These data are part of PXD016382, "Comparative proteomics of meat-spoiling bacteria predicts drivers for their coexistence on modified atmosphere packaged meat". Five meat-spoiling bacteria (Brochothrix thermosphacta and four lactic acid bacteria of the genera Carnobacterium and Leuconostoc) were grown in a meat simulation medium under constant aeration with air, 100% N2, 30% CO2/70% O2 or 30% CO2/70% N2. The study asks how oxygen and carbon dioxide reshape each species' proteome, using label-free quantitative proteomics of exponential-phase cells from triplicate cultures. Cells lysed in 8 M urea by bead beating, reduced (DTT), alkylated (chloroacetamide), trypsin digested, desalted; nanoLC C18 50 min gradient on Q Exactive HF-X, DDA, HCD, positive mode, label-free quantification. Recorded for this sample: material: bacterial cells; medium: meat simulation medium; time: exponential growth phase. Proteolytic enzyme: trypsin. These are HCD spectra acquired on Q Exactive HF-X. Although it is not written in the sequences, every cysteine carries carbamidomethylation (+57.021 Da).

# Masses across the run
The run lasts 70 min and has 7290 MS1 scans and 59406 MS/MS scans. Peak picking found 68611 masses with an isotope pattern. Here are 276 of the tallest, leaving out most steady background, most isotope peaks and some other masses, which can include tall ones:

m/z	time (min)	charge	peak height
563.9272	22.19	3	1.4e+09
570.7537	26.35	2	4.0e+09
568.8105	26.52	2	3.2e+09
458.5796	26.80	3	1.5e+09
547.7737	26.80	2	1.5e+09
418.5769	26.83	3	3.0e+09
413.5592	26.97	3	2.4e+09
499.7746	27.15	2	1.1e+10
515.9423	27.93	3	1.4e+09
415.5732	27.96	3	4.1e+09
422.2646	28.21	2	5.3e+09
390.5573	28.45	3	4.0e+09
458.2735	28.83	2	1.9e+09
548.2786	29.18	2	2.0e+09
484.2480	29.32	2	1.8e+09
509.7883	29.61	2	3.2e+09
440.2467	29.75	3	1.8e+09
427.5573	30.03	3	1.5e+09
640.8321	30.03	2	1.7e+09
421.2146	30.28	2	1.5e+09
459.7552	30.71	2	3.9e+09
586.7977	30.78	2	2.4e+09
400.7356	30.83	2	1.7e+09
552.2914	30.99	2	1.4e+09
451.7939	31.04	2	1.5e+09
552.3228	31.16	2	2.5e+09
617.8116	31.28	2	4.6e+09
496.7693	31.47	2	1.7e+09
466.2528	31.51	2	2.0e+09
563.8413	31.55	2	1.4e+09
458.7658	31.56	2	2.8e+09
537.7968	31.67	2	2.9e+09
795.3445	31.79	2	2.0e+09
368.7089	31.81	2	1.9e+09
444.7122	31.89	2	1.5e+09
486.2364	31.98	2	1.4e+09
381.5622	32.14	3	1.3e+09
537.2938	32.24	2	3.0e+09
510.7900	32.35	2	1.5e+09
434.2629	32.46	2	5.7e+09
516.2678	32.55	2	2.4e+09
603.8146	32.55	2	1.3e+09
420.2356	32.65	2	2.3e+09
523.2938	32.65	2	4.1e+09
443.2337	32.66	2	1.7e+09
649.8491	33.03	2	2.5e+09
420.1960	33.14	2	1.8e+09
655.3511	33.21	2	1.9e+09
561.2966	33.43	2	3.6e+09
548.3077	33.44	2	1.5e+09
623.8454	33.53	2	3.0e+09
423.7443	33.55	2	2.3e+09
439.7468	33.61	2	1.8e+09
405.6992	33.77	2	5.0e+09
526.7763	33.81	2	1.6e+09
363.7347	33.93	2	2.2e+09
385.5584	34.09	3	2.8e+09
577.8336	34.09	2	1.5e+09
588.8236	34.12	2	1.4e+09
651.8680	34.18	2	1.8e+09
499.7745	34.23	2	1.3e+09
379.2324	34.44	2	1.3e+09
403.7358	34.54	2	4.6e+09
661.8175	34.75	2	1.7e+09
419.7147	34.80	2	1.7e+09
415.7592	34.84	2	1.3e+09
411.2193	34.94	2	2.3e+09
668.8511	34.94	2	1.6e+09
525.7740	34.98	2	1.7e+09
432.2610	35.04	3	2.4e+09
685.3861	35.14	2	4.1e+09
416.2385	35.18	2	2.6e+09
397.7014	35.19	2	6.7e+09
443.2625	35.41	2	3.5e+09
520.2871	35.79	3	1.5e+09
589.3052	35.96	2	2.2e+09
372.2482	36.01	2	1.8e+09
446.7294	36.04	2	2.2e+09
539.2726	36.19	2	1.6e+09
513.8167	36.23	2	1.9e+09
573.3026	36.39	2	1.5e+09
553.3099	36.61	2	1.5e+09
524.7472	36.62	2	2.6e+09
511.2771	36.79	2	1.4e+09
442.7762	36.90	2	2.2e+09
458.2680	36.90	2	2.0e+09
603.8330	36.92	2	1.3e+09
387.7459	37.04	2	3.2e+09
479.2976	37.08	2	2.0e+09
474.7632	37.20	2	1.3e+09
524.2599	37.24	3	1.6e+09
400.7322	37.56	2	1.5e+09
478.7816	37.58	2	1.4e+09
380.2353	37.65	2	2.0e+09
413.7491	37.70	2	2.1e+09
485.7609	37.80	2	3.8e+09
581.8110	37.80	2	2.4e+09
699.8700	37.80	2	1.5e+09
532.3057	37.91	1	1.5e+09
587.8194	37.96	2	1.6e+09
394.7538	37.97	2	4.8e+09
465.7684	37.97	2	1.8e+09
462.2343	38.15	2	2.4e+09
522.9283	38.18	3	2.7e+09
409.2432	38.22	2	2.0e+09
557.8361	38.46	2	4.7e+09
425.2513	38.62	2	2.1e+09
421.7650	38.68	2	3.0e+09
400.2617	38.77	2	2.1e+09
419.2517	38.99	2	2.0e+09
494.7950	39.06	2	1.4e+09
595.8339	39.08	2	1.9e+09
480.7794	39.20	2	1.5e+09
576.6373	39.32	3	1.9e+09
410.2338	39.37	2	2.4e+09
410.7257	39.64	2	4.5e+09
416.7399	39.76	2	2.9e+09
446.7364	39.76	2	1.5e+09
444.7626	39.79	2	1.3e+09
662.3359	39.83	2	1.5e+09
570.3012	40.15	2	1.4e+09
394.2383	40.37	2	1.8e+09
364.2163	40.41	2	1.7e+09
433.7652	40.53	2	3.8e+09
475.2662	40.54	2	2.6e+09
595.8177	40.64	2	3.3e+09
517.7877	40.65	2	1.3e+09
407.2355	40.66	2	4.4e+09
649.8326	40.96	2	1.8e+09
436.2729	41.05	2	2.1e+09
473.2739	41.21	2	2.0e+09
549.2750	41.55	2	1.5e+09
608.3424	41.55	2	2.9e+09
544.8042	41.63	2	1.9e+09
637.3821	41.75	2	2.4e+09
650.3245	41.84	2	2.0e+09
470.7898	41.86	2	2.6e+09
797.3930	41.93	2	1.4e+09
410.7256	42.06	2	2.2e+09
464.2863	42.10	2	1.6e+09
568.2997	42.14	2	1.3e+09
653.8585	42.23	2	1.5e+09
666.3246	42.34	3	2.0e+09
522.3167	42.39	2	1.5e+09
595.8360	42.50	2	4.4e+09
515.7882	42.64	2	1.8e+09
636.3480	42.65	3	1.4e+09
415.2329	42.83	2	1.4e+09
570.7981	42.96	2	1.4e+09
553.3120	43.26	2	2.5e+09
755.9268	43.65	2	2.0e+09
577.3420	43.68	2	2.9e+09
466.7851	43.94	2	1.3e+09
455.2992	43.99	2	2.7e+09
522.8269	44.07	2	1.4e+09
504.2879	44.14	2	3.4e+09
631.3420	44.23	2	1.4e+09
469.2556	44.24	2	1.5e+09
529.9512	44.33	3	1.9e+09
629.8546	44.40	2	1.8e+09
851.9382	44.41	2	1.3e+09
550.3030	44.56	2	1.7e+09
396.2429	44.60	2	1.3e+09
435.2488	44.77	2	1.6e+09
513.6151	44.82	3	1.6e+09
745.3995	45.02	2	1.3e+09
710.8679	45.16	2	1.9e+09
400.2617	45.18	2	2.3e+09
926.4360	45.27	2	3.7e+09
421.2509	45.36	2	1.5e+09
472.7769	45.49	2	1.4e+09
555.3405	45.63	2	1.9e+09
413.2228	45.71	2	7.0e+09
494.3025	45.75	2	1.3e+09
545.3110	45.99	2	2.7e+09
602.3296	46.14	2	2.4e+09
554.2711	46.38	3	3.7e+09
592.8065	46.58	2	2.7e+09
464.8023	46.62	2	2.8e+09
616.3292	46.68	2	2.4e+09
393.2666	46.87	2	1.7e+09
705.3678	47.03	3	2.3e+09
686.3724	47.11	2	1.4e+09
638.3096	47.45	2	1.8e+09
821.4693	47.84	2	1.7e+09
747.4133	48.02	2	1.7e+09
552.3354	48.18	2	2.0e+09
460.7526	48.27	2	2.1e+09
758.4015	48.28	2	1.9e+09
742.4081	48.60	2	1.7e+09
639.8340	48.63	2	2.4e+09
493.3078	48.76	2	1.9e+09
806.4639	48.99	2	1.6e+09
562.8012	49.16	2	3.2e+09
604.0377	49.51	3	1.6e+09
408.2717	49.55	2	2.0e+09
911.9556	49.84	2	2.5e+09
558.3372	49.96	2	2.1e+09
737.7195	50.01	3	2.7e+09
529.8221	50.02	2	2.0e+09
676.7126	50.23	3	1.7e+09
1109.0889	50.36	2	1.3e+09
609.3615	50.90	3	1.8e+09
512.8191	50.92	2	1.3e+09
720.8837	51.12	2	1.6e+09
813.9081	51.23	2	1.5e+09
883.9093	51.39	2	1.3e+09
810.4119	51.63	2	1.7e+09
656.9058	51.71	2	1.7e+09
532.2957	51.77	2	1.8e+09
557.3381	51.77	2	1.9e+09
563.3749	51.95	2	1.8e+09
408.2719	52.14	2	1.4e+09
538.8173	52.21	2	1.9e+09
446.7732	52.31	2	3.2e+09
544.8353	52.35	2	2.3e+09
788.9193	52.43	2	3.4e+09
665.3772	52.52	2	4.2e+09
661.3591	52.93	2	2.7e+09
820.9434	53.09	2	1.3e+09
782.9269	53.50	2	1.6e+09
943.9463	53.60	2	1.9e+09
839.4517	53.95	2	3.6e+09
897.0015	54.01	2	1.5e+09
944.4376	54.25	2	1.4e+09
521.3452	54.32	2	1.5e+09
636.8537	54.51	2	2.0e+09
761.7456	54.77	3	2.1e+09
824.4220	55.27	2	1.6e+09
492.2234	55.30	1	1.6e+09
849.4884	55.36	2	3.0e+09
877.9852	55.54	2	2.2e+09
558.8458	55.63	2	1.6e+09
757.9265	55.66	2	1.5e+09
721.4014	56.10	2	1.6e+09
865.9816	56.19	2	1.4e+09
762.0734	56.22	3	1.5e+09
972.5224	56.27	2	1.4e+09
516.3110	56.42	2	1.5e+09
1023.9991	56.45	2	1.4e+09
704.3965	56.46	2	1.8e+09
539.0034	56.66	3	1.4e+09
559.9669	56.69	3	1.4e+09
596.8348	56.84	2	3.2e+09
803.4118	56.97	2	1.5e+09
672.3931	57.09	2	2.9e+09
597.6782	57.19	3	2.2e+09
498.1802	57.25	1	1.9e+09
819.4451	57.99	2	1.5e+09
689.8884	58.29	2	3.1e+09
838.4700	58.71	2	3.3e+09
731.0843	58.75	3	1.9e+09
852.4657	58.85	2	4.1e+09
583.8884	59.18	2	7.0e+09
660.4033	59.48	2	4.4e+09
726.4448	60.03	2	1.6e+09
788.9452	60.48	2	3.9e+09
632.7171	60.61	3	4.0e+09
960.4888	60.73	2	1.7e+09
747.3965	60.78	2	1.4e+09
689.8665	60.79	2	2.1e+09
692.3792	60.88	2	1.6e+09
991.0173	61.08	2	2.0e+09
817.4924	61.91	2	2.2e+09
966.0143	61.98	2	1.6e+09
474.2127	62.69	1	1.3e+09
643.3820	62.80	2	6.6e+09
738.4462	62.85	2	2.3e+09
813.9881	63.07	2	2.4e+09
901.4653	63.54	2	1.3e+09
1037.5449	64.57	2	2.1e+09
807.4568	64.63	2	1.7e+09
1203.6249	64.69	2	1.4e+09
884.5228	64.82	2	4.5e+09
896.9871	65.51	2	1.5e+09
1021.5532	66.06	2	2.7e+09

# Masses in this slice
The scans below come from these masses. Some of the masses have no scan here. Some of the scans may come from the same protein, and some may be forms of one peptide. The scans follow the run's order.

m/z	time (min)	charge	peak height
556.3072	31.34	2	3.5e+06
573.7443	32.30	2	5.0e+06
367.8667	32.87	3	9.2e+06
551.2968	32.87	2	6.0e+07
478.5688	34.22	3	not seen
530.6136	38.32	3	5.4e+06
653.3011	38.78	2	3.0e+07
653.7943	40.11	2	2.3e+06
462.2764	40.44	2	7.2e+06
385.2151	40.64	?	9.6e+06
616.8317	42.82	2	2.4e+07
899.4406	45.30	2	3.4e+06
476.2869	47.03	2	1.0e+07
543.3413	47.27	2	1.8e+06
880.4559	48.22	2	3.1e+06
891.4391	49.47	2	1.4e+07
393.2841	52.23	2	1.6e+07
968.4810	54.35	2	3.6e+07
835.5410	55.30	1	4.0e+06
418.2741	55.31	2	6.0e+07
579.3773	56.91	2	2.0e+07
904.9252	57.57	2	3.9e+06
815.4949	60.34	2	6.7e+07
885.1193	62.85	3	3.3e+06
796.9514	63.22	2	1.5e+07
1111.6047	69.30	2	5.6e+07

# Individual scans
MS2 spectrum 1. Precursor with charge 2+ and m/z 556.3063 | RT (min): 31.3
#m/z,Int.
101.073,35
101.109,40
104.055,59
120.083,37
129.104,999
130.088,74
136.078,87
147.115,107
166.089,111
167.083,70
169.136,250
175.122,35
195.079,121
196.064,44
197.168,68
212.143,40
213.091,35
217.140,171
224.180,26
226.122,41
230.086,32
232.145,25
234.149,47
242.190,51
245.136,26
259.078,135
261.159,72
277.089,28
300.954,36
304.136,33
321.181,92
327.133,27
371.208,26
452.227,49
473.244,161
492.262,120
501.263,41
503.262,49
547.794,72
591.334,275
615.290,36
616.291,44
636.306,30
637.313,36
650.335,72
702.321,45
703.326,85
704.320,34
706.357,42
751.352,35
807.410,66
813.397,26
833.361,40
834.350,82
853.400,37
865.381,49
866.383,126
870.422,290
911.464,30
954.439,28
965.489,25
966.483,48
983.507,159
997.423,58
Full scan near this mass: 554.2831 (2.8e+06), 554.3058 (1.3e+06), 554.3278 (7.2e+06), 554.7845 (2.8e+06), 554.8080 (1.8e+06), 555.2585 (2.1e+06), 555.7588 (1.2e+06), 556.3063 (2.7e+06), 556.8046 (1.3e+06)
Rank 1: KLGYFNQNK [confident, 99%]
Peak identities: 101.073: immonium Q, 101.109: a1, 120.083: immonium F, 129.104: y1-H2O, 130.088: y1-NH3, 136.078: immonium Y, 147.115: y1, 224.180: b2-H2O, 242.190: b2, 261.159: y2, 371.208: y3-H2O, 492.262: y8^2+, 503.262: y4, 547.794: parent-NH3^2+, 591.334: b5-H2O, 650.335: y5, 706.357: b6-NH3, 813.397: y6, 853.400: y7-NH3, 870.422: y7, 965.489: b8, 966.483: y8-NH3, 983.507: y8
Apparently also in the isolation window: EM[+15.9949]MSYMSSK/2 at m/z 555.23, with 234.149: y2, 277.089: b2, 321.181: y3, 452.227: y4, 615.290: y5, 702.321: y6, 833.361: y7

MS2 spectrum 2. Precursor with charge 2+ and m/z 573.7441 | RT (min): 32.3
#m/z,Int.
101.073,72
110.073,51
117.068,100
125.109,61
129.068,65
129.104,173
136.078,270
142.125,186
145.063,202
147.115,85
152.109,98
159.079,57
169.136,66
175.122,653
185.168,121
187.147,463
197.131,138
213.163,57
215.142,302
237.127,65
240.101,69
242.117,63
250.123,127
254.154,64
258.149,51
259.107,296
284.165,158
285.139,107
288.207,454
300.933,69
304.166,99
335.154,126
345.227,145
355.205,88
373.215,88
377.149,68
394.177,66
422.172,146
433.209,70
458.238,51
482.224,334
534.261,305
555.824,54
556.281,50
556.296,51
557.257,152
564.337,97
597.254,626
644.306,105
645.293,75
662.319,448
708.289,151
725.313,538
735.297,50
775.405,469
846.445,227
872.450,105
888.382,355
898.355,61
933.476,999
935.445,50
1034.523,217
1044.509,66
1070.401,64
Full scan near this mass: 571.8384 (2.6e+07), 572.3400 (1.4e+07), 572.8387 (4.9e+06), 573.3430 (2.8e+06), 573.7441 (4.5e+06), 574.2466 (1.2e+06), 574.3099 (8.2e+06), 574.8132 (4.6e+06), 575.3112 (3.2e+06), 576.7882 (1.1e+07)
Rank 1: SGNYQDFCR [confident, 99%]
Peak identities: 101.073: immonium Q, 117.068: a2, 136.078: immonium Y, 145.063: b2, 175.122: y1, 259.107: b3, 335.154: y2, 394.177: a4, 422.172: b4, 482.224: y3, 597.254: y4, 708.289: y5-NH3, 725.313: y5, 888.382: y6

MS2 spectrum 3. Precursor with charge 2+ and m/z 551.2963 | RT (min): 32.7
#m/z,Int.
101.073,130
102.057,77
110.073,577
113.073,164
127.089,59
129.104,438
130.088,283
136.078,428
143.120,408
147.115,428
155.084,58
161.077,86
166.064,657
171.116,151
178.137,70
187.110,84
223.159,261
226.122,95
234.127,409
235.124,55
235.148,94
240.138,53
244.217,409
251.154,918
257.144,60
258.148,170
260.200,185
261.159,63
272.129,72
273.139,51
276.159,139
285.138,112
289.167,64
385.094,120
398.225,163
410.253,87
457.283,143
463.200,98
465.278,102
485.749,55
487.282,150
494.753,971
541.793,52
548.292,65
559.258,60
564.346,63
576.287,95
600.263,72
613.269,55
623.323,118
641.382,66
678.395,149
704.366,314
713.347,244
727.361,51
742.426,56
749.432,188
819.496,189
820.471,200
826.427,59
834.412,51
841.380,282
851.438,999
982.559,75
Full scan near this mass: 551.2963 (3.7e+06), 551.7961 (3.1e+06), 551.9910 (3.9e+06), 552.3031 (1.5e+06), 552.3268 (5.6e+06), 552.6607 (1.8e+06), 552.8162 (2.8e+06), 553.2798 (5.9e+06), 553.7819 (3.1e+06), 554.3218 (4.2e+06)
Rank 1: IHFSNNIEK [confident, 99%]
Peak identities: 102.057: immonium E, 110.073: immonium H, 129.104: y1-H2O, 130.088: y1-NH3, 147.115: y1, 223.159: a2, 234.127: b4-H2O^2+, 251.154: b2, 257.144: int HF-CO, 258.148: y2-H2O, 276.159: y2, 285.138: int HF, 398.225: b3, 463.200: int FSNN, 485.749: y8-H2O^2+, 494.753: y8^2+, 704.366: y6, 713.347: b6, 826.427: b7, 834.412: y7-NH3, 851.438: y7

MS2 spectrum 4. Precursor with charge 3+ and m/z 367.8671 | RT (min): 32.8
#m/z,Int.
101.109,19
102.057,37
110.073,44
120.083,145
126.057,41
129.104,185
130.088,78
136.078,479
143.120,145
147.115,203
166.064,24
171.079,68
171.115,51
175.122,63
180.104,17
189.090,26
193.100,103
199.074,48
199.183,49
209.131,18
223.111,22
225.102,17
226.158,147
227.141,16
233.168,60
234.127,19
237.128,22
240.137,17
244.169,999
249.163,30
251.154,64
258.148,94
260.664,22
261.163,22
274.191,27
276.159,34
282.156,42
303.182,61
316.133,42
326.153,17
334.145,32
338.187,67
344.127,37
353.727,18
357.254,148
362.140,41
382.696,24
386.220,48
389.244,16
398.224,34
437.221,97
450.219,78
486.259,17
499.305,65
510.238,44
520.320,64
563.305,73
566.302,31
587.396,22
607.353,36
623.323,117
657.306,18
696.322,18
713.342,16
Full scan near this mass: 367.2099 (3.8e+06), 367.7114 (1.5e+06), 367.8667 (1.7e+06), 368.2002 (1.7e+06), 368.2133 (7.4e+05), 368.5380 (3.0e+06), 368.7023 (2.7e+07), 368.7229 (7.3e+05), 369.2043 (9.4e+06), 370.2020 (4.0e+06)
The same neutral mass as scan 3, at another charge and at about the same time. The peaks in common include scan 3's b2, b3, b6, y1 and y2.
Rank 1: IHFSNNIEK [confident, 99%]
Peak identities: 101.109: immonium K, 102.057: immonium E, 110.073: immonium H, 120.083: immonium F, 129.104: y1-H2O, 130.088: y1-NH3, 147.115: y1, 234.127: b4-H2O^2+, 251.154: b2, 258.148: y2-H2O, 276.159: y2, 389.244: y3, 398.224: b3, 486.259: y4-NH3, 696.322: b6-NH3, 713.342: b6

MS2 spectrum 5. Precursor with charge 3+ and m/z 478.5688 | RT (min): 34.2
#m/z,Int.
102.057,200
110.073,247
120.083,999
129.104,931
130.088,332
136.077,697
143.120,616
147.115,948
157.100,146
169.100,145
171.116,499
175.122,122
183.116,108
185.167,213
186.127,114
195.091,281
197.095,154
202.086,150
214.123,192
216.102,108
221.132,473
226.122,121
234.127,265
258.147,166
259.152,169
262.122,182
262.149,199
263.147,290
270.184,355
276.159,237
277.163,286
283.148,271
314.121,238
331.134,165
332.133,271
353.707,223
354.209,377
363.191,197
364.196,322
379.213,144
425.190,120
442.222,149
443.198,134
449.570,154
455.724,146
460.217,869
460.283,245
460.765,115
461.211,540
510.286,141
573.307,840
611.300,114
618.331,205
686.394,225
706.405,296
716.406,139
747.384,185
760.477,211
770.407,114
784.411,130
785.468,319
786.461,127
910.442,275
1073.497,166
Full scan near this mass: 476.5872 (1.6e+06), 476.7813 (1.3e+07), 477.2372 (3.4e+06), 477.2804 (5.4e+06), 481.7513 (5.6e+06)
Rank 1: VNFYYENDNKK [confident, 99%]
Peak identities: 102.057: immonium E, 120.083: immonium F, 129.104: y1-H2O, 130.088: y1-NH3, 136.077: immonium Y, 147.115: y1, 186.127: a2, 197.095: b2-NH3, 214.123: b2, 425.190: int NFY, 455.724: y7^2+, 618.331: y5, 910.442: y7, 1073.497: y8

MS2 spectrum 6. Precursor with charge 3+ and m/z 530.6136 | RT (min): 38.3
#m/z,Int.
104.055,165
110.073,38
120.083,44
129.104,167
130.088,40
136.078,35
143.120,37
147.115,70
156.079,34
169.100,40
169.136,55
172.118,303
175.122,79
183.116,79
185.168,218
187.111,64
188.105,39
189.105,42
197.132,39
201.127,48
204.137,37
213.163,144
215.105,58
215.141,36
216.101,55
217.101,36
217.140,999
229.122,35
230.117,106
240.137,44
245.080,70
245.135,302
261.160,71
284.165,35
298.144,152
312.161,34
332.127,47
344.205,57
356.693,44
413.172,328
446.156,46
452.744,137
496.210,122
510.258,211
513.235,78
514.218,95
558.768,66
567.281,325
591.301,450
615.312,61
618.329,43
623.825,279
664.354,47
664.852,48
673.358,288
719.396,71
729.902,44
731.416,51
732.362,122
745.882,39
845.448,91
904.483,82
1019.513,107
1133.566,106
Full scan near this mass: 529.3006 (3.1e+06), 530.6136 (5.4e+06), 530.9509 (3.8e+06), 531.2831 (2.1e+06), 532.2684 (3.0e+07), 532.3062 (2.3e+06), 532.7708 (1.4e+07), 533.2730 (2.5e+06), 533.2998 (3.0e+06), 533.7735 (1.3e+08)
Rank 1: VDELDSSIINKDNK [fairly confident, 90%]
Peak identities: 129.104: y1-H2O, 130.088: y1-NH3, 147.115: y1, 187.111: a2, 215.105: b2, 261.160: y2, 618.329: y5, 731.416: y6, 745.882: y13^2+

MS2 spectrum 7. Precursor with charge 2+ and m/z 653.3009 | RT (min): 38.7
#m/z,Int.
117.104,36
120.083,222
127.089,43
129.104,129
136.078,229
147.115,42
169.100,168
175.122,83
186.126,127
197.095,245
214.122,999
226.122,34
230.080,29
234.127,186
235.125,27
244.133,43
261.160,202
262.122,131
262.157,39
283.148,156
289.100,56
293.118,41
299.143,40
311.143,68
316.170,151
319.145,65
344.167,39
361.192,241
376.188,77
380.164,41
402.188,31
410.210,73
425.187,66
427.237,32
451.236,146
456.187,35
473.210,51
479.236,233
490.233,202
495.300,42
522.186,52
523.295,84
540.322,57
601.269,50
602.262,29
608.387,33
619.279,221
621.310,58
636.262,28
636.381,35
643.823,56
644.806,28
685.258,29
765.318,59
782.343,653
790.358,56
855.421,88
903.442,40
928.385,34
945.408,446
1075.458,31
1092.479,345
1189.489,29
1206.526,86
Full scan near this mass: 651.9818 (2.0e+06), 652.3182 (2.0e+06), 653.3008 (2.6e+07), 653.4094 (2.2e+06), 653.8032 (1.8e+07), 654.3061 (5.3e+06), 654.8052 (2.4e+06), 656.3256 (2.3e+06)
Compared with scan 5, this peptide measures about 128.10 Da lighter. Recurring here: that scan's b2 and y1. Shifted by that mass: scan 5's y5 to 490.233 (y4 here), y7 to 782.343 (y6 here), y8 to 945.408 (y7 here).
Rank 1: VNFYYENDNK [confident, 99%]
Peak identities: 120.083: immonium F, 129.104: y1-H2O, 136.078: immonium Y, 147.115: y1, 186.126: a2, 197.095: b2-NH3, 214.122: b2, 230.080: int ND, 234.127: int NF-CO, 244.133: y2-NH3, 261.160: y2, 262.122: int NF, 283.148: int FY-CO, 293.118: int YE, 311.143: int FY, 344.167: b3-NH3, 361.192: b3, 376.188: y3, 425.187: int NFY, 473.210: y7^2+, 490.233: y4, 601.269: y5-H2O, 619.279: y5, 765.318: y6-NH3, 782.343: y6, 928.385: y7-NH3, 945.408: y7, 1075.458: y8-NH3, 1092.479: y8, 1189.489: y9-NH3, 1206.526: y9

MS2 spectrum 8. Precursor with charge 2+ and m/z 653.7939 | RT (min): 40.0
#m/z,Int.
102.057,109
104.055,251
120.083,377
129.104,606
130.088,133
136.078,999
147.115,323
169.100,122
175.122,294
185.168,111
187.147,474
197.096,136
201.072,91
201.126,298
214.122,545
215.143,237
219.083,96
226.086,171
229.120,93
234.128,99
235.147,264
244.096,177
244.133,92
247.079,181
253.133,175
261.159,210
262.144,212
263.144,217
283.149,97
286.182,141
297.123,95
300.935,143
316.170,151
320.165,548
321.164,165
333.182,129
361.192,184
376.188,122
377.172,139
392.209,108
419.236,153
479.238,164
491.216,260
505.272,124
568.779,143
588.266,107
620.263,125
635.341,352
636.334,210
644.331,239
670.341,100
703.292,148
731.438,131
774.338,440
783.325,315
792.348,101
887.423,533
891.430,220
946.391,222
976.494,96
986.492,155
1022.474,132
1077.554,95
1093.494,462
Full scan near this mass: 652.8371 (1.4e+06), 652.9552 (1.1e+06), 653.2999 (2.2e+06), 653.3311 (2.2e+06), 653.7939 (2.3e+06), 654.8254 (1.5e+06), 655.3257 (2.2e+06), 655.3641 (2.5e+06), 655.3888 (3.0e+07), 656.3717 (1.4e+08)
Relative to scan 7, this peptide measures about 0.99 Da heavier. The peaks in common include scan 7's b2, b3, y1, y2 and y3. Shifted by that mass: scan 7's y4 to 491.216, y5 to 620.263, y6 to 783.325, y7 to 946.391.
Rank 1: VNFYYEN[+0.9840]DNK [tentative, 60%]; VNFYYENDN[+0.9840]K [doubtful, 35%]
Peak identities (best match): 102.057: immonium E, 120.083: immonium F, 129.104: y1-H2O, 130.088: y1-NH3, 136.078: immonium Y, 147.115: y1, 197.096: b2-NH3, 214.122: b2, 244.133: y2-NH3, 261.159: y2, 361.192: b3, 376.188: y3, 491.216: y4, 620.263: y5, 783.325: y6, 946.391: y7

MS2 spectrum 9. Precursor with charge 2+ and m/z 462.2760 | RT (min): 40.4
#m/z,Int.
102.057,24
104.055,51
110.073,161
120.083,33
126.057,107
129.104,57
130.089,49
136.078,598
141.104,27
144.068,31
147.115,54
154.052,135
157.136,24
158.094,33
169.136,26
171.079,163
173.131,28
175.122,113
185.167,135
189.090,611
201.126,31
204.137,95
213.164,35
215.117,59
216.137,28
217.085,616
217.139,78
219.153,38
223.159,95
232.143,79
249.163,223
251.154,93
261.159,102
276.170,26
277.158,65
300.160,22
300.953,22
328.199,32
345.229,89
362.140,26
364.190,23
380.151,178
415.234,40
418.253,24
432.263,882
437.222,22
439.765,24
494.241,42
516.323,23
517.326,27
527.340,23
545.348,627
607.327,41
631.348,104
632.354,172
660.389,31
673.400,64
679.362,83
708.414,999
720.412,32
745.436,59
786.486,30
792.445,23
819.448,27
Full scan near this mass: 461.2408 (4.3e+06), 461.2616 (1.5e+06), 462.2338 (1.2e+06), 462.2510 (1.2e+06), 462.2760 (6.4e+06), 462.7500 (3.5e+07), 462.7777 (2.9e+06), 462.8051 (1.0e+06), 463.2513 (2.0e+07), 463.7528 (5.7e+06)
Rank 1: HIADLNLK [fairly confident, 90%]
Peak identities: 110.073: immonium H, 129.104: y1-H2O, 130.089: y1-NH3, 147.115: y1, 223.159: a2, 251.154: b2, 328.199: y6-H2O^2+, 437.222: b4, 673.400: y6, 786.486: y7

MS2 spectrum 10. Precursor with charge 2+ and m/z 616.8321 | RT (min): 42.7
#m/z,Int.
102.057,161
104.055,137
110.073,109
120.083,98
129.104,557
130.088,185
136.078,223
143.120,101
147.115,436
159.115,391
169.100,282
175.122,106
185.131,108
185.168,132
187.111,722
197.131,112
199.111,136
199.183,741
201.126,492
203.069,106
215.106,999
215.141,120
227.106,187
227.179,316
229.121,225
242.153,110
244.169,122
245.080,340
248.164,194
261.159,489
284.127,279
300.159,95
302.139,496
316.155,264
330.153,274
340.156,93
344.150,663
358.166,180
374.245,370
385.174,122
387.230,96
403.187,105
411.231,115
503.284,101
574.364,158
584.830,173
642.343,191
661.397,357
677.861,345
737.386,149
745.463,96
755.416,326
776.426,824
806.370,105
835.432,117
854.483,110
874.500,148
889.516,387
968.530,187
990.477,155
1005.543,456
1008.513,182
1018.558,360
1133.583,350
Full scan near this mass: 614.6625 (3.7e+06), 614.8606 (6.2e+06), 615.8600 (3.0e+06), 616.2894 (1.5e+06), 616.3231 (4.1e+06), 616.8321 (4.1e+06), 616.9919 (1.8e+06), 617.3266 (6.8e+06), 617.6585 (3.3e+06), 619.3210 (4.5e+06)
Compared with scan 6, the neutral mass is about 357.17 Da lighter. The peaks in common include scan 6's b2, y1 and y2. Moved by the same mass: scan 6's y6 to 374.245 (y3 here).
Rank 1: VDELDSSIINK [confident, 99%]
Peak identities: 102.057: immonium E, 129.104: y1-H2O, 130.088: y1-NH3, 147.115: y1, 187.111: a2, 215.106: b2, 261.159: y2, 316.155: a3, 340.156: int DEL-H2O, 344.150: b3, 358.166: int DEL, 374.245: y3, 403.187: int LDSS, 574.364: y5, 661.397: y6, 776.426: y7, 889.516: y8, 1018.558: y9, 1133.583: y10

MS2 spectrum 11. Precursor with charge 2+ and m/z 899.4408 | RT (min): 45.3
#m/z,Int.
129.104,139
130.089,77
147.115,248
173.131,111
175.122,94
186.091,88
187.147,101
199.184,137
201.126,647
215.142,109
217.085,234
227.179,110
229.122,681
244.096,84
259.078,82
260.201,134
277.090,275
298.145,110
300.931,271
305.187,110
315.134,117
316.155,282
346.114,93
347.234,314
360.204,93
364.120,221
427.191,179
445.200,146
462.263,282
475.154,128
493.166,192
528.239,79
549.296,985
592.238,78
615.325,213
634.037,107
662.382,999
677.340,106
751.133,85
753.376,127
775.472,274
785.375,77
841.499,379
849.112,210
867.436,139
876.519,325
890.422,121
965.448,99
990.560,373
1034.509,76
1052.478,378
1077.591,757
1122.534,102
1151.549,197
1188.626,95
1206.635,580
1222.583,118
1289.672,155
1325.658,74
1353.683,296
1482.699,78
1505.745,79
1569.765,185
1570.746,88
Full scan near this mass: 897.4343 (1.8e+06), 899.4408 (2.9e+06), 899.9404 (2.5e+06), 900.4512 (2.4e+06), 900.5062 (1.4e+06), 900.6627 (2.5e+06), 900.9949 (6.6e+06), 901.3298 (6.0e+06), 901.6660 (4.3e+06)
Rank 1: VESEM[+15.9949]ESNTILSDSLK [confident, 99%]
Peak identities: 129.104: y1-H2O, 130.089: y1-NH3, 147.115: y1, 187.147: int TI-CO, 199.184: int IL-CO, 201.126: a2, 215.142: int TI, 217.085: int ES, 227.179: int IL, 229.122: b2, 259.078: int EM[+15.9949]-H2O, 260.201: y2, 277.090: int EM[+15.9949], 298.145: b3-H2O, 316.155: b3, 346.114: int SEM[+15.9949]-H2O, 347.234: y3, 364.120: int SEM[+15.9949], 427.191: b4-H2O, 445.200: b4, 462.263: y4, 493.166: int ESEM[+15.9949], 528.239: b5-CH4SO, 549.296: y5, 592.238: b5, 662.382: y6, 677.340: y12^2+, 753.376: y14-CH4SO^2+, 775.472: y7, 785.375: y14^2+, 867.436: parent-CH4SO^2+, 876.519: y8, 890.422: parent-H2O^2+, 990.560: y9, 1077.591: y10, 1188.626: y11-H2O, 1206.635: y11, 1289.672: y12-CH4SO, 1353.683: y12, 1505.745: y14-CH4SO, 1569.765: y14

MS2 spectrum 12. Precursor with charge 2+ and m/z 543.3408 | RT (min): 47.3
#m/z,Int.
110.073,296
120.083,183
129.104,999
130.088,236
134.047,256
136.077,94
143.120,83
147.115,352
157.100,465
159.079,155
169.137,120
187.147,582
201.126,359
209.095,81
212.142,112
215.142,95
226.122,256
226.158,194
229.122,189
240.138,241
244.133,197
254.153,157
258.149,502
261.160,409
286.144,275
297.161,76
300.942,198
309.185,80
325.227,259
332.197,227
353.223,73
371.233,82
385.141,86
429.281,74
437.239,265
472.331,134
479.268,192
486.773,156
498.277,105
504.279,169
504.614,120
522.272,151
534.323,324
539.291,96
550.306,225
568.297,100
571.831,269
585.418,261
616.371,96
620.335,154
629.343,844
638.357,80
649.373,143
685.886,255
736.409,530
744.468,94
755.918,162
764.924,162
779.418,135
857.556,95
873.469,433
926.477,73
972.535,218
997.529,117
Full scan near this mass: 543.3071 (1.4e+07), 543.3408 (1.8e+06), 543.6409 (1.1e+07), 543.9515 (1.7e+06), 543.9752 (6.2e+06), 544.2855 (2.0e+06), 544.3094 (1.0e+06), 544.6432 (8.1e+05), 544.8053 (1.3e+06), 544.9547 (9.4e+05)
Rank 1: DILKLELNK [confident, 99%]
Peak identities: 129.104: y1-H2O, 130.088: y1-NH3, 147.115: y1, 201.126: a2, 229.122: b2, 244.133: y2-NH3, 261.160: y2, 429.281: y7^2+, 534.323: parent-H2O^2+, 616.371: y5, 744.468: y6, 857.556: y7

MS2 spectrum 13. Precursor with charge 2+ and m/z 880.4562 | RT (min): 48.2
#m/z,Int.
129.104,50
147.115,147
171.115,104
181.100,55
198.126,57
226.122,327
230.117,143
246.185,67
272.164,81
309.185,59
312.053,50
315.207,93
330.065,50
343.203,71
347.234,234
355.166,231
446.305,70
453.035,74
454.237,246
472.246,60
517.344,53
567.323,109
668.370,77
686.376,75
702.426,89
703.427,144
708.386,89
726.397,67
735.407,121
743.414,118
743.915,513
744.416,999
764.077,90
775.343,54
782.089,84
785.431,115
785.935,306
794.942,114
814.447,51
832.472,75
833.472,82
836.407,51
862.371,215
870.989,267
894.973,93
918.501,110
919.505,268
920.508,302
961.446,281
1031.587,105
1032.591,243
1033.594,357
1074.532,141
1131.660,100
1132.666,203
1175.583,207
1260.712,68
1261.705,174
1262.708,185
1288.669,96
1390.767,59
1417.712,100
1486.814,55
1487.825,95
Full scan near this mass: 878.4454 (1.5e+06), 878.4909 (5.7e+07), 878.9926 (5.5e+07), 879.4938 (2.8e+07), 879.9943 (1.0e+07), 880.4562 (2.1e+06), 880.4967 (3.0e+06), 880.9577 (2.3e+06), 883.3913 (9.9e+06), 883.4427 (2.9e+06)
Rank 1: TAGIELTIVSNNNEER [confident, 99%]
Peak identities: 230.117: b3, 315.207: a4, 343.203: b4, 454.237: b5-H2O, 472.246: b5, 567.323: b6-H2O, 668.370: b7-H2O, 686.376: b7, 775.343: y6, 862.371: y7, 961.446: y8, 1074.532: y9, 1175.583: y10, 1288.669: y11, 1417.712: y12

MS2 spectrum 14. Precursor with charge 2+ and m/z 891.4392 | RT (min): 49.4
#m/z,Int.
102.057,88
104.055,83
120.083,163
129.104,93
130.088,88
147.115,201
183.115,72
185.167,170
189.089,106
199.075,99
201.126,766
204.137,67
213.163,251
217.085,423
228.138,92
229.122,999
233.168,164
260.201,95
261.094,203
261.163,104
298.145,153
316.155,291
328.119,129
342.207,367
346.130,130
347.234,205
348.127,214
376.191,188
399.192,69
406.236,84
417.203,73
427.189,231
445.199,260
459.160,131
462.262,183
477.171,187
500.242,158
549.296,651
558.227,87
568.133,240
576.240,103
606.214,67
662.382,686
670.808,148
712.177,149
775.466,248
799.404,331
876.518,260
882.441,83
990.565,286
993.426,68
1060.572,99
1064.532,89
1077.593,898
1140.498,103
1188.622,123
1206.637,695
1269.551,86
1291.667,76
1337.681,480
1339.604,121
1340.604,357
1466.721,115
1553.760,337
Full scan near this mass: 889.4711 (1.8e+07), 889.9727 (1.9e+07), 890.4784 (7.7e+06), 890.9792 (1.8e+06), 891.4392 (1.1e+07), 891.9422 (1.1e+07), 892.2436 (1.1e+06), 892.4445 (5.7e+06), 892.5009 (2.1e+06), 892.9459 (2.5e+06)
Relative to scan 11, this peptide measures about 16.00 Da lighter. The peaks in common include that scan's y4, y5, y6, y7, y8, y9, y10 and y11. Shifted by that mass: that scan's b5 to 576.240, y12 to 1337.681, y14 to 1553.760.
Rank 1: VESEMESNTILSDSLK [confident, 99%]
Peak identities: 102.057: immonium E, 104.055: immonium M, 129.104: y1-H2O, 130.088: y1-NH3, 147.115: y1, 189.089: int ES-CO, 199.075: int ES-H2O, 201.126: a2, 217.085: int ES, 229.122: b2, 260.201: y2, 261.094: int EM, 298.145: b3-H2O, 316.155: b3, 328.119: int ESE-H2O, 346.130: int ESE, 347.234: y3, 348.127: int SEM, 417.203: a4, 427.189: b4-H2O, 445.199: b4, 462.262: y4, 477.171: int ESEM, 549.296: y5, 558.227: b5-H2O, 576.240: b5, 662.382: y6, 775.466: y7, 876.518: y8, 882.441: parent-H2O^2+, 990.565: y9, 1060.572: y10-NH3, 1077.593: y10, 1188.622: y11-H2O, 1206.637: y11, 1337.681: y12, 1466.721: y13, 1553.760: y14

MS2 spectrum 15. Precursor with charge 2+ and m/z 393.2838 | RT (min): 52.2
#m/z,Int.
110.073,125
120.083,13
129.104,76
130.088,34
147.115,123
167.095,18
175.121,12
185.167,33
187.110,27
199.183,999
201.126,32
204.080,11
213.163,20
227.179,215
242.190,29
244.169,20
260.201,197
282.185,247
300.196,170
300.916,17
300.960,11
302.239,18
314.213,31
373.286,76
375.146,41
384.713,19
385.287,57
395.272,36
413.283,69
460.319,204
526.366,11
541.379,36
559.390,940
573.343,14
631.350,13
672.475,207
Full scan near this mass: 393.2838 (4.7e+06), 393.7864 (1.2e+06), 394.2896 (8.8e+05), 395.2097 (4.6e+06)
Rank 1: LIVSLLK [fairly confident, 95%]
Peak identities: 129.104: y1-H2O, 130.088: y1-NH3, 147.115: y1, 185.167: int IV-CO, 187.110: int VS, 199.183: a2, 201.126: int SL, 213.163: int IV, 227.179: b2, 242.190: y2-H2O, 260.201: y2, 282.185: int IVS-H2O, 300.196: int IVS, 314.213: int SLL, 373.286: y3, 385.287: a4, 395.272: b4-H2O, 413.283: b4, 460.319: y4, 526.366: b5, 541.379: y5-H2O, 559.390: y5, 672.475: y6

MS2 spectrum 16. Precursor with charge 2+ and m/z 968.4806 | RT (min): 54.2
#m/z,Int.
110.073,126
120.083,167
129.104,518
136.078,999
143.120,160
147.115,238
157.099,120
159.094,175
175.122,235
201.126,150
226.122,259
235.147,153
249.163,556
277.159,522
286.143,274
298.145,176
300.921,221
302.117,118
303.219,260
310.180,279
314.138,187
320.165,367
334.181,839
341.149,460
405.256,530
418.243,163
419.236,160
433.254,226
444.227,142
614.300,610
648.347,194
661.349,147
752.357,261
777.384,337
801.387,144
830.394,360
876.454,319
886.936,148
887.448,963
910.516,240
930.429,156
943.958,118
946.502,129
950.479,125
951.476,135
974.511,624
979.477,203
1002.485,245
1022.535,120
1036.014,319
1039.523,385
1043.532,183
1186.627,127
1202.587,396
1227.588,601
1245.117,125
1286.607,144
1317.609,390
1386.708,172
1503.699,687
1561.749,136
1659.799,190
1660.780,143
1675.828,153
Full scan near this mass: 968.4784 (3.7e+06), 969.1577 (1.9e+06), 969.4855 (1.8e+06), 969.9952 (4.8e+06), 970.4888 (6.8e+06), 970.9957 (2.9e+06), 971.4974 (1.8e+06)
Rank 1: YLGVWDYYVETEDRK [fairly confident, 90%]
Peak identities: 129.104: y1-H2O, 136.078: immonium Y, 147.115: y1, 159.094: immonium W, 249.163: a2, 277.159: b2, 303.219: y2, 334.181: b3, 405.256: a4, 418.243: y3, 433.254: b4, 648.347: y5, 752.357: y11^2+, 777.384: y6, 830.394: y13^2+, 876.454: y7, 886.936: y14^2+, 1039.523: y8, 1202.587: y9, 1317.609: y10, 1503.699: y11, 1659.799: y13

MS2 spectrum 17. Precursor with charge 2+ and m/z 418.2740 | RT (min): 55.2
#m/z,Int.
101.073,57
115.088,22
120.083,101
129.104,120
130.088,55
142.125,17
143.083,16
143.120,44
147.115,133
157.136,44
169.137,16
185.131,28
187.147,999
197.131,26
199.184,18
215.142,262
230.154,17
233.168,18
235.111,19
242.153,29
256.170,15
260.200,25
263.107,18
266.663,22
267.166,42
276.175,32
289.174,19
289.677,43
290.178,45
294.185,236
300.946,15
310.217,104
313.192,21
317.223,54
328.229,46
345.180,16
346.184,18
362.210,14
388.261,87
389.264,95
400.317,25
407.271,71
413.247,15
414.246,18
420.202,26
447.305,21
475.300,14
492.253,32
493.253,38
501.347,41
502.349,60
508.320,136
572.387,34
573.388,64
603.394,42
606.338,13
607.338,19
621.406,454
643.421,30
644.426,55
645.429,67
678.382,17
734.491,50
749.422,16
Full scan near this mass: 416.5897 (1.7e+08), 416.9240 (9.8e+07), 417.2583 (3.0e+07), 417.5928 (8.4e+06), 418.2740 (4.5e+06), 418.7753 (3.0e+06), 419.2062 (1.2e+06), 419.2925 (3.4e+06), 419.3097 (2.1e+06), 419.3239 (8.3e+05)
Rank 1: TLLTIFK [confident, 99%]
Peak identities: 120.083: immonium F, 129.104: y1-H2O, 130.088: y1-NH3, 147.115: y1, 187.147: a2, 197.131: b2-H2O, 215.142: b2, 276.175: y2-H2O, 294.185: y2, 310.217: b3-H2O, 328.229: b3, 362.210: int TIF, 407.271: y3, 475.300: int LTIF, 508.320: y4, 603.394: y5-H2O, 621.406: y5, 734.491: y6

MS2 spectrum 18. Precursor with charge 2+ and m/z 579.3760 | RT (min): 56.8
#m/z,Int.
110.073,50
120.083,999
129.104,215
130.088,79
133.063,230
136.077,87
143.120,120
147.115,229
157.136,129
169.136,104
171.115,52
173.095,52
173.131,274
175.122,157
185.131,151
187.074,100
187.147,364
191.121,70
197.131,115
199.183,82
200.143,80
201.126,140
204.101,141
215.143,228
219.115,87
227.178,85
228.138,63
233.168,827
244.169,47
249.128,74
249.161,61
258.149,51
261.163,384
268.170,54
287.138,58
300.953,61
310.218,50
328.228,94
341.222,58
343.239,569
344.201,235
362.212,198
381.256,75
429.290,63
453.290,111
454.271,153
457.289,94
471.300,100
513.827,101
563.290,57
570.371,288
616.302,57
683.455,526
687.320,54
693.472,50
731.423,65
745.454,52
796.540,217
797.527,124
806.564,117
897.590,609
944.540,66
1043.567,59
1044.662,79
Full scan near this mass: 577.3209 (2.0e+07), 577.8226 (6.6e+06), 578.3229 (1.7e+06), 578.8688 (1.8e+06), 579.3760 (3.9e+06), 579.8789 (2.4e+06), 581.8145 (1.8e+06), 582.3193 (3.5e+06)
Rank 1: LFTILVQPVK [confident, 99%]
Peak identities: 120.083: immonium F, 129.104: y1-H2O, 130.088: y1-NH3, 147.115: y1, 169.136: int PV-CO, 187.147: int TI-CO, 197.131: int PV, 199.183: int IL-CO, 200.143: int VQ-CO, 215.143: int TI, 227.178: int IL, 228.138: int VQ, 233.168: a2, 249.128: int FT, 261.163: b2, 310.218: int TIL-H2O, 328.228: int TIL, 341.222: int LVQ, 343.239: y3, 344.201: b3-H2O, 362.212: b3, 453.290: y4-H2O, 454.271: y4-NH3, 457.289: b4-H2O, 471.300: y4, 513.827: y9-H2O^2+, 570.371: y5, 683.455: y6, 796.540: y7, 897.590: y8, 1044.662: y9

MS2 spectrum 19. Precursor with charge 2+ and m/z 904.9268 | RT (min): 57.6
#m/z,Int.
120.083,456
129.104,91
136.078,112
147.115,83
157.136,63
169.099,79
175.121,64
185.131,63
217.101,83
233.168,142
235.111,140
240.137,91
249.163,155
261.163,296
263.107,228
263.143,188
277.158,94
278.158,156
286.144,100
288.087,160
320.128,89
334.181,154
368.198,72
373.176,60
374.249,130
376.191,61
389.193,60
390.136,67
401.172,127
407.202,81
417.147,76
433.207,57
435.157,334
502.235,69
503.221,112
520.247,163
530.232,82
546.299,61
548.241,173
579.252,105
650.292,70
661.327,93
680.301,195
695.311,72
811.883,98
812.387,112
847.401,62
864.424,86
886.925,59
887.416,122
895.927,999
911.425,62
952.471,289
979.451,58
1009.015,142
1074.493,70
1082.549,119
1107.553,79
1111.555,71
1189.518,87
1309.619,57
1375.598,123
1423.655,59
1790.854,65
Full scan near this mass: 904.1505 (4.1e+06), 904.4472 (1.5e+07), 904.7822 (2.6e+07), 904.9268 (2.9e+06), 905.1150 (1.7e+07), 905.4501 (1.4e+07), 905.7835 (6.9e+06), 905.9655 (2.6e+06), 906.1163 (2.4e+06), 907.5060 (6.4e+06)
Rank 1: YLGVWDYYVETEDR picked at isotope +1 [fairly confident, 90%]
Peak identities: 136.078: immonium Y, 175.121: y1, 249.163: a2, 277.158: b2, 334.181: b3, 502.235: y4-H2O, 503.221: y4-NH3, 520.247: y4, 911.425: y7, 1074.493: y8, 1189.518: y9, 1375.598: y10

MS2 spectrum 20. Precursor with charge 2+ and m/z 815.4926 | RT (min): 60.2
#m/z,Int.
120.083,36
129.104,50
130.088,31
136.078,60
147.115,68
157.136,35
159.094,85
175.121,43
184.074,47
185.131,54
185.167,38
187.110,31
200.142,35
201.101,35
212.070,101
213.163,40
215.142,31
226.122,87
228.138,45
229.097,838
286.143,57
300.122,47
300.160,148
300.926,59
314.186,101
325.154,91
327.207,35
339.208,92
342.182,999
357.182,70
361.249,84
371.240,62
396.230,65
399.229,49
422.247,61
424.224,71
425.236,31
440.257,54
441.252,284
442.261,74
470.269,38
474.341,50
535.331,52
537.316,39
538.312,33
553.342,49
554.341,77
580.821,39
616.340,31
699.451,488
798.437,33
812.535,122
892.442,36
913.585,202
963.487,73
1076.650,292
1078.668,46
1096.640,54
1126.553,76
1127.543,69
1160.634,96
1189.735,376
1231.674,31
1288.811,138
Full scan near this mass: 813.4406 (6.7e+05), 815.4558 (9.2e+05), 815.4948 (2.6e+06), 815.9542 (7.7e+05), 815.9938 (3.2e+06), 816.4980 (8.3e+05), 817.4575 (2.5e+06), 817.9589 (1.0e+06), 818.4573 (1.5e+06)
Rank 1: NNLVLYTLPQITIK [confident, 99%]
Peak identities: 129.104: y1-H2O, 130.088: y1-NH3, 136.078: immonium Y, 147.115: y1, 185.167: int LV-CO, 200.142: int NL-CO, 201.101: a2, 212.070: b2-NH3, 213.163: int LV, 215.142: int TL, 226.122: int PQ, 228.138: int NL, 229.097: b2, 314.186: a3, 325.154: b3-NH3, 327.207: int NLV, 339.208: int LPQ, 342.182: b3, 361.249: y3, 424.224: b4-NH3, 440.257: int TLPQ, 441.252: b4, 537.316: b5-NH3, 553.342: int PQITI, 554.341: b5, 699.451: y6, 812.535: y7, 913.585: y8, 1076.650: y9, 1189.735: y10, 1288.811: y11
Apparently also in the isolation window: LADVAPTM[+15.9949]LDLLDVK/2 at m/z 815.45, with 185.131: b2, 300.160: b3, 399.229: b4, 470.269: b5, 1160.634: y10, 1231.674: y11

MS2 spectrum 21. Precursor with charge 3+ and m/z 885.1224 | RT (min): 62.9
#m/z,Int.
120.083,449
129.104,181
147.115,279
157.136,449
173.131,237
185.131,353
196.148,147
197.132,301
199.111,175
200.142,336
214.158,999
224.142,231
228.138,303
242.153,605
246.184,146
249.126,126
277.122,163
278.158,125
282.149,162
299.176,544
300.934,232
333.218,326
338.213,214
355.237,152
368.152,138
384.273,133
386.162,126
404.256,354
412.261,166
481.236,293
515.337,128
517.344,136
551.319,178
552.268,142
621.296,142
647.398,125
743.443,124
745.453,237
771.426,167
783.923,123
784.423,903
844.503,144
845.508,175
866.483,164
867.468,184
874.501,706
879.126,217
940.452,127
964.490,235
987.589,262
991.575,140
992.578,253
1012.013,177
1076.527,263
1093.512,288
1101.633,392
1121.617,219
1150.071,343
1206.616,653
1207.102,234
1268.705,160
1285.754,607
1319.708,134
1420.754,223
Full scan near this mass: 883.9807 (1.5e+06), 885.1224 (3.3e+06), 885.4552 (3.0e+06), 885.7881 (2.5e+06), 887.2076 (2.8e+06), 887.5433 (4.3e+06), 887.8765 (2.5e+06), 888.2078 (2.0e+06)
Rank 1: QIIFEDNEMLTILESDDKQLMK [confident, 99%]
Peak identities: 120.083: immonium F, 129.104: y1-H2O, 147.115: y1, 214.158: a2, 224.142: b2-H2O, 242.153: b2, 278.158: y2, 338.213: b3-NH3, 355.237: b3, 647.398: y5, 879.126: parent-H2O^3+, 964.490: y8, 1012.013: y17^2+, 1076.527: y18^2+, 1150.071: y19^2+, 1206.616: y10, 1319.708: y11, 1420.754: y12

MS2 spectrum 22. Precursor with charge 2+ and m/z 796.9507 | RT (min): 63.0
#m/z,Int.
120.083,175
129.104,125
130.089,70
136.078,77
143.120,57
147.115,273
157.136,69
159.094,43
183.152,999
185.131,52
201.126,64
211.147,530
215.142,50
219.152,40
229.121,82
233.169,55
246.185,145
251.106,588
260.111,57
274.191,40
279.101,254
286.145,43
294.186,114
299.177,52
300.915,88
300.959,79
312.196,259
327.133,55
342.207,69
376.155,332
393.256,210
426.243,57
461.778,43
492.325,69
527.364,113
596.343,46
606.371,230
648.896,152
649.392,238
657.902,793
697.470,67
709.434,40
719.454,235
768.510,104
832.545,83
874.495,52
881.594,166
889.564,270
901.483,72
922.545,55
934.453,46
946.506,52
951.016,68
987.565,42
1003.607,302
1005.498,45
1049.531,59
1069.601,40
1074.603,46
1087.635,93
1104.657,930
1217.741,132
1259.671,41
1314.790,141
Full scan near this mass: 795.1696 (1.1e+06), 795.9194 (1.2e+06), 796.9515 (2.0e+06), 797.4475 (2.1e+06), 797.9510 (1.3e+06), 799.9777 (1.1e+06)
Rank 1: DYPITNGLINVFVK [confident, 99%]
Peak identities: 120.083: immonium F, 129.104: y1-H2O, 130.089: y1-NH3, 136.078: immonium Y, 147.115: y1, 183.152: int PI-CO, 211.147: int PI, 215.142: int IT, 246.185: y2, 251.106: a2, 279.101: b2, 294.186: int PIT-H2O, 312.196: int PIT, 376.155: b3, 393.256: y3, 426.243: int PITN, 492.325: y4, 606.371: y5, 648.896: y12-H2O^2+, 649.392: y12-NH3^2+, 657.902: y12^2+, 719.454: y6, 832.545: y7, 889.564: y8, 1003.607: y9, 1087.635: y10-NH3, 1104.657: y10, 1217.741: y11, 1314.790: y12
Apparently also in the isolation window: GIDPDNVLAGLPIGIK/2 at m/z 796.47, with 286.145: b3, 527.364: y5, 697.470: y7, 768.510: y8, 881.594: y9

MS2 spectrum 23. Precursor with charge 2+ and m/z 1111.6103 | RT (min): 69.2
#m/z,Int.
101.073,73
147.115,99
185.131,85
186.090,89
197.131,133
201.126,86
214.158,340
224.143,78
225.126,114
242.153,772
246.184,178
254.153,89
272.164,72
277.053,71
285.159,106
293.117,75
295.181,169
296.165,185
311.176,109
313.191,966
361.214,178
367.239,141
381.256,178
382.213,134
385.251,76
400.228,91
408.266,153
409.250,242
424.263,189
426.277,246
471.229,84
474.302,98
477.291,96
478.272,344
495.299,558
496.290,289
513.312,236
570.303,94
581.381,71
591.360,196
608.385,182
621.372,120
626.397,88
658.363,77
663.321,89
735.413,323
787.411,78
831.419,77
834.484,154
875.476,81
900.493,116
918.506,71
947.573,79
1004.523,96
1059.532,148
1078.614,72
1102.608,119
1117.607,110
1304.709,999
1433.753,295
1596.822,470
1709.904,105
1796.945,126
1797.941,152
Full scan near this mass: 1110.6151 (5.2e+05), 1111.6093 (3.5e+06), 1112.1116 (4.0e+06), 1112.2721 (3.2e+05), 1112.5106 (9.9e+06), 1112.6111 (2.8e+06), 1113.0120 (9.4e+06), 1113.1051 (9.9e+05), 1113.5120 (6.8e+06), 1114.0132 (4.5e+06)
Rank 1: QLALSIYEPEMLVNFIDVK [confident, 99%]
Peak identities: 101.073: a1, 147.115: y1, 185.131: int LA, 201.126: int LS, 214.158: a2, 224.143: b2-H2O, 225.126: b2-NH3, 242.153: b2, 246.184: y2, 254.153: int ALS-H2O, 272.164: int ALS, 293.117: int YE, 295.181: b3-H2O, 296.165: b3-NH3, 313.191: b3, 361.214: y3, 385.251: int LALS, 408.266: b4-H2O, 409.250: b4-NH3, 426.277: b4, 474.302: y4, 495.299: b5-H2O, 513.312: b5, 570.303: int PEMLV, 608.385: b6-H2O, 621.372: y5, 626.397: b6, 735.413: y6, 834.484: y7, 900.493: b8-H2O, 918.506: b8, 947.573: y8, 1078.614: y9, 1102.608: parent-H2O^2+, 1304.709: y11, 1433.753: y12, 1596.822: y13, 1709.904: y14, 1796.945: y15, 1797.941: y15 isotope
Apparently also in the isolation window: CDMVDDEELLELVEMEVR/2 at m/z 1112.51, with 663.321: y5, 875.476: y7, 1004.523: y8, 1117.607: y9

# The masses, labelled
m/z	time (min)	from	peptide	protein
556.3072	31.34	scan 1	KLGYFNQNK	Uncharacterized protein (A0A291BW23)
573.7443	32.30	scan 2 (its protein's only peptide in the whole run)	SGNYQDFCR	Uncharacterized protein (A0A291BW72) (rests on one peptide)
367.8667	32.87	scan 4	IHFSNNIEK	Uncharacterized protein (A0A291BW23)
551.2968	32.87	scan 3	IHFSNNIEK	Uncharacterized protein (A0A291BW23)
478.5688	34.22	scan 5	VNFYYENDNKK	Uncharacterized protein (A0A291BW23)
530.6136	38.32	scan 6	VDELDSSIINKDNK	Uncharacterized protein (A0A291BW23)
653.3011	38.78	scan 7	VNFYYENDNK	Uncharacterized protein (A0A291BW23)
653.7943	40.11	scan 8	VNFYYEN[+0.9840]DNK (site uncertain)	Uncharacterized protein (A0A291BW23)
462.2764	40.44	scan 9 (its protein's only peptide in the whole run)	HIADLNLK	GHKL domain-containing protein (A0AB35FZY9) (rests on one peptide)
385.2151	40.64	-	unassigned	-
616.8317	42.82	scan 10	VDELDSSIINK	Uncharacterized protein (A0A291BW23)
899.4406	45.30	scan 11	VESEM[+15.9949]ESNTILSDSLK	Uncharacterized protein (A0A291BW23)
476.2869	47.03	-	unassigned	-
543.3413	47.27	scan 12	DILKLELNK	Uncharacterized protein (A0A291BW23)
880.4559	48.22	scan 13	TAGIELTIVSNNNEER	yqeG
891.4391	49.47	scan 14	VESEMESNTILSDSLK	Uncharacterized protein (A0A291BW23)
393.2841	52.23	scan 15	LIVSLLK	yqeG
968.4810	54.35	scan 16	YLGVWDYYVETEDRK	Uncharacterized protein (A0A291BW23)
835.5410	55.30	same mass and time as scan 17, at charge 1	TLLTIFK	Uncharacterized protein (A0A291BW23)
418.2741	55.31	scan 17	TLLTIFK	Uncharacterized protein (A0A291BW23)
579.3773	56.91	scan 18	LFTILVQPVK	yqeG
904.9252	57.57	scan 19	YLGVWDYYVETEDR picked at isotope +1	Uncharacterized protein (A0A291BW23)
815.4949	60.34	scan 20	NNLVLYTLPQITIK	Uncharacterized protein (A0A291BW23)
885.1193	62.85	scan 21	QIIFEDNEMLTILESDDKQLMK	Uncharacterized protein (A0A291BW23)
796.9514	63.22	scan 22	DYPITNGLINVFVK	Uncharacterized protein (A0A291BW23)
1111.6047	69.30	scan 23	QLALSIYEPEMLVNFIDVK	Uncharacterized protein (A0A291BW23)

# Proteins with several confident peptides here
- Scans 1, 3, 4, 5, 6, 7, 8, 10, 11, 12, 14, 16, 17, 19, 20, 21, 22 and 23: 15 peptides of Uncharacterized protein (CNY62_02905, A0A291BW23). These scans cover residues 11-19, 60-70, 88-101, 156-164, 197-218, 428-442, 446-461, 480-498, 512-518, 533-546, 560-568 and 617-630 of its 1141 residues.
- Scans 13, 15 and 18: 3 peptides of Putative phosphatase (yqeG, A0A2X0S1L9). These scans cover residues 59-74, 131-140 and 156-162 of its 173 residues.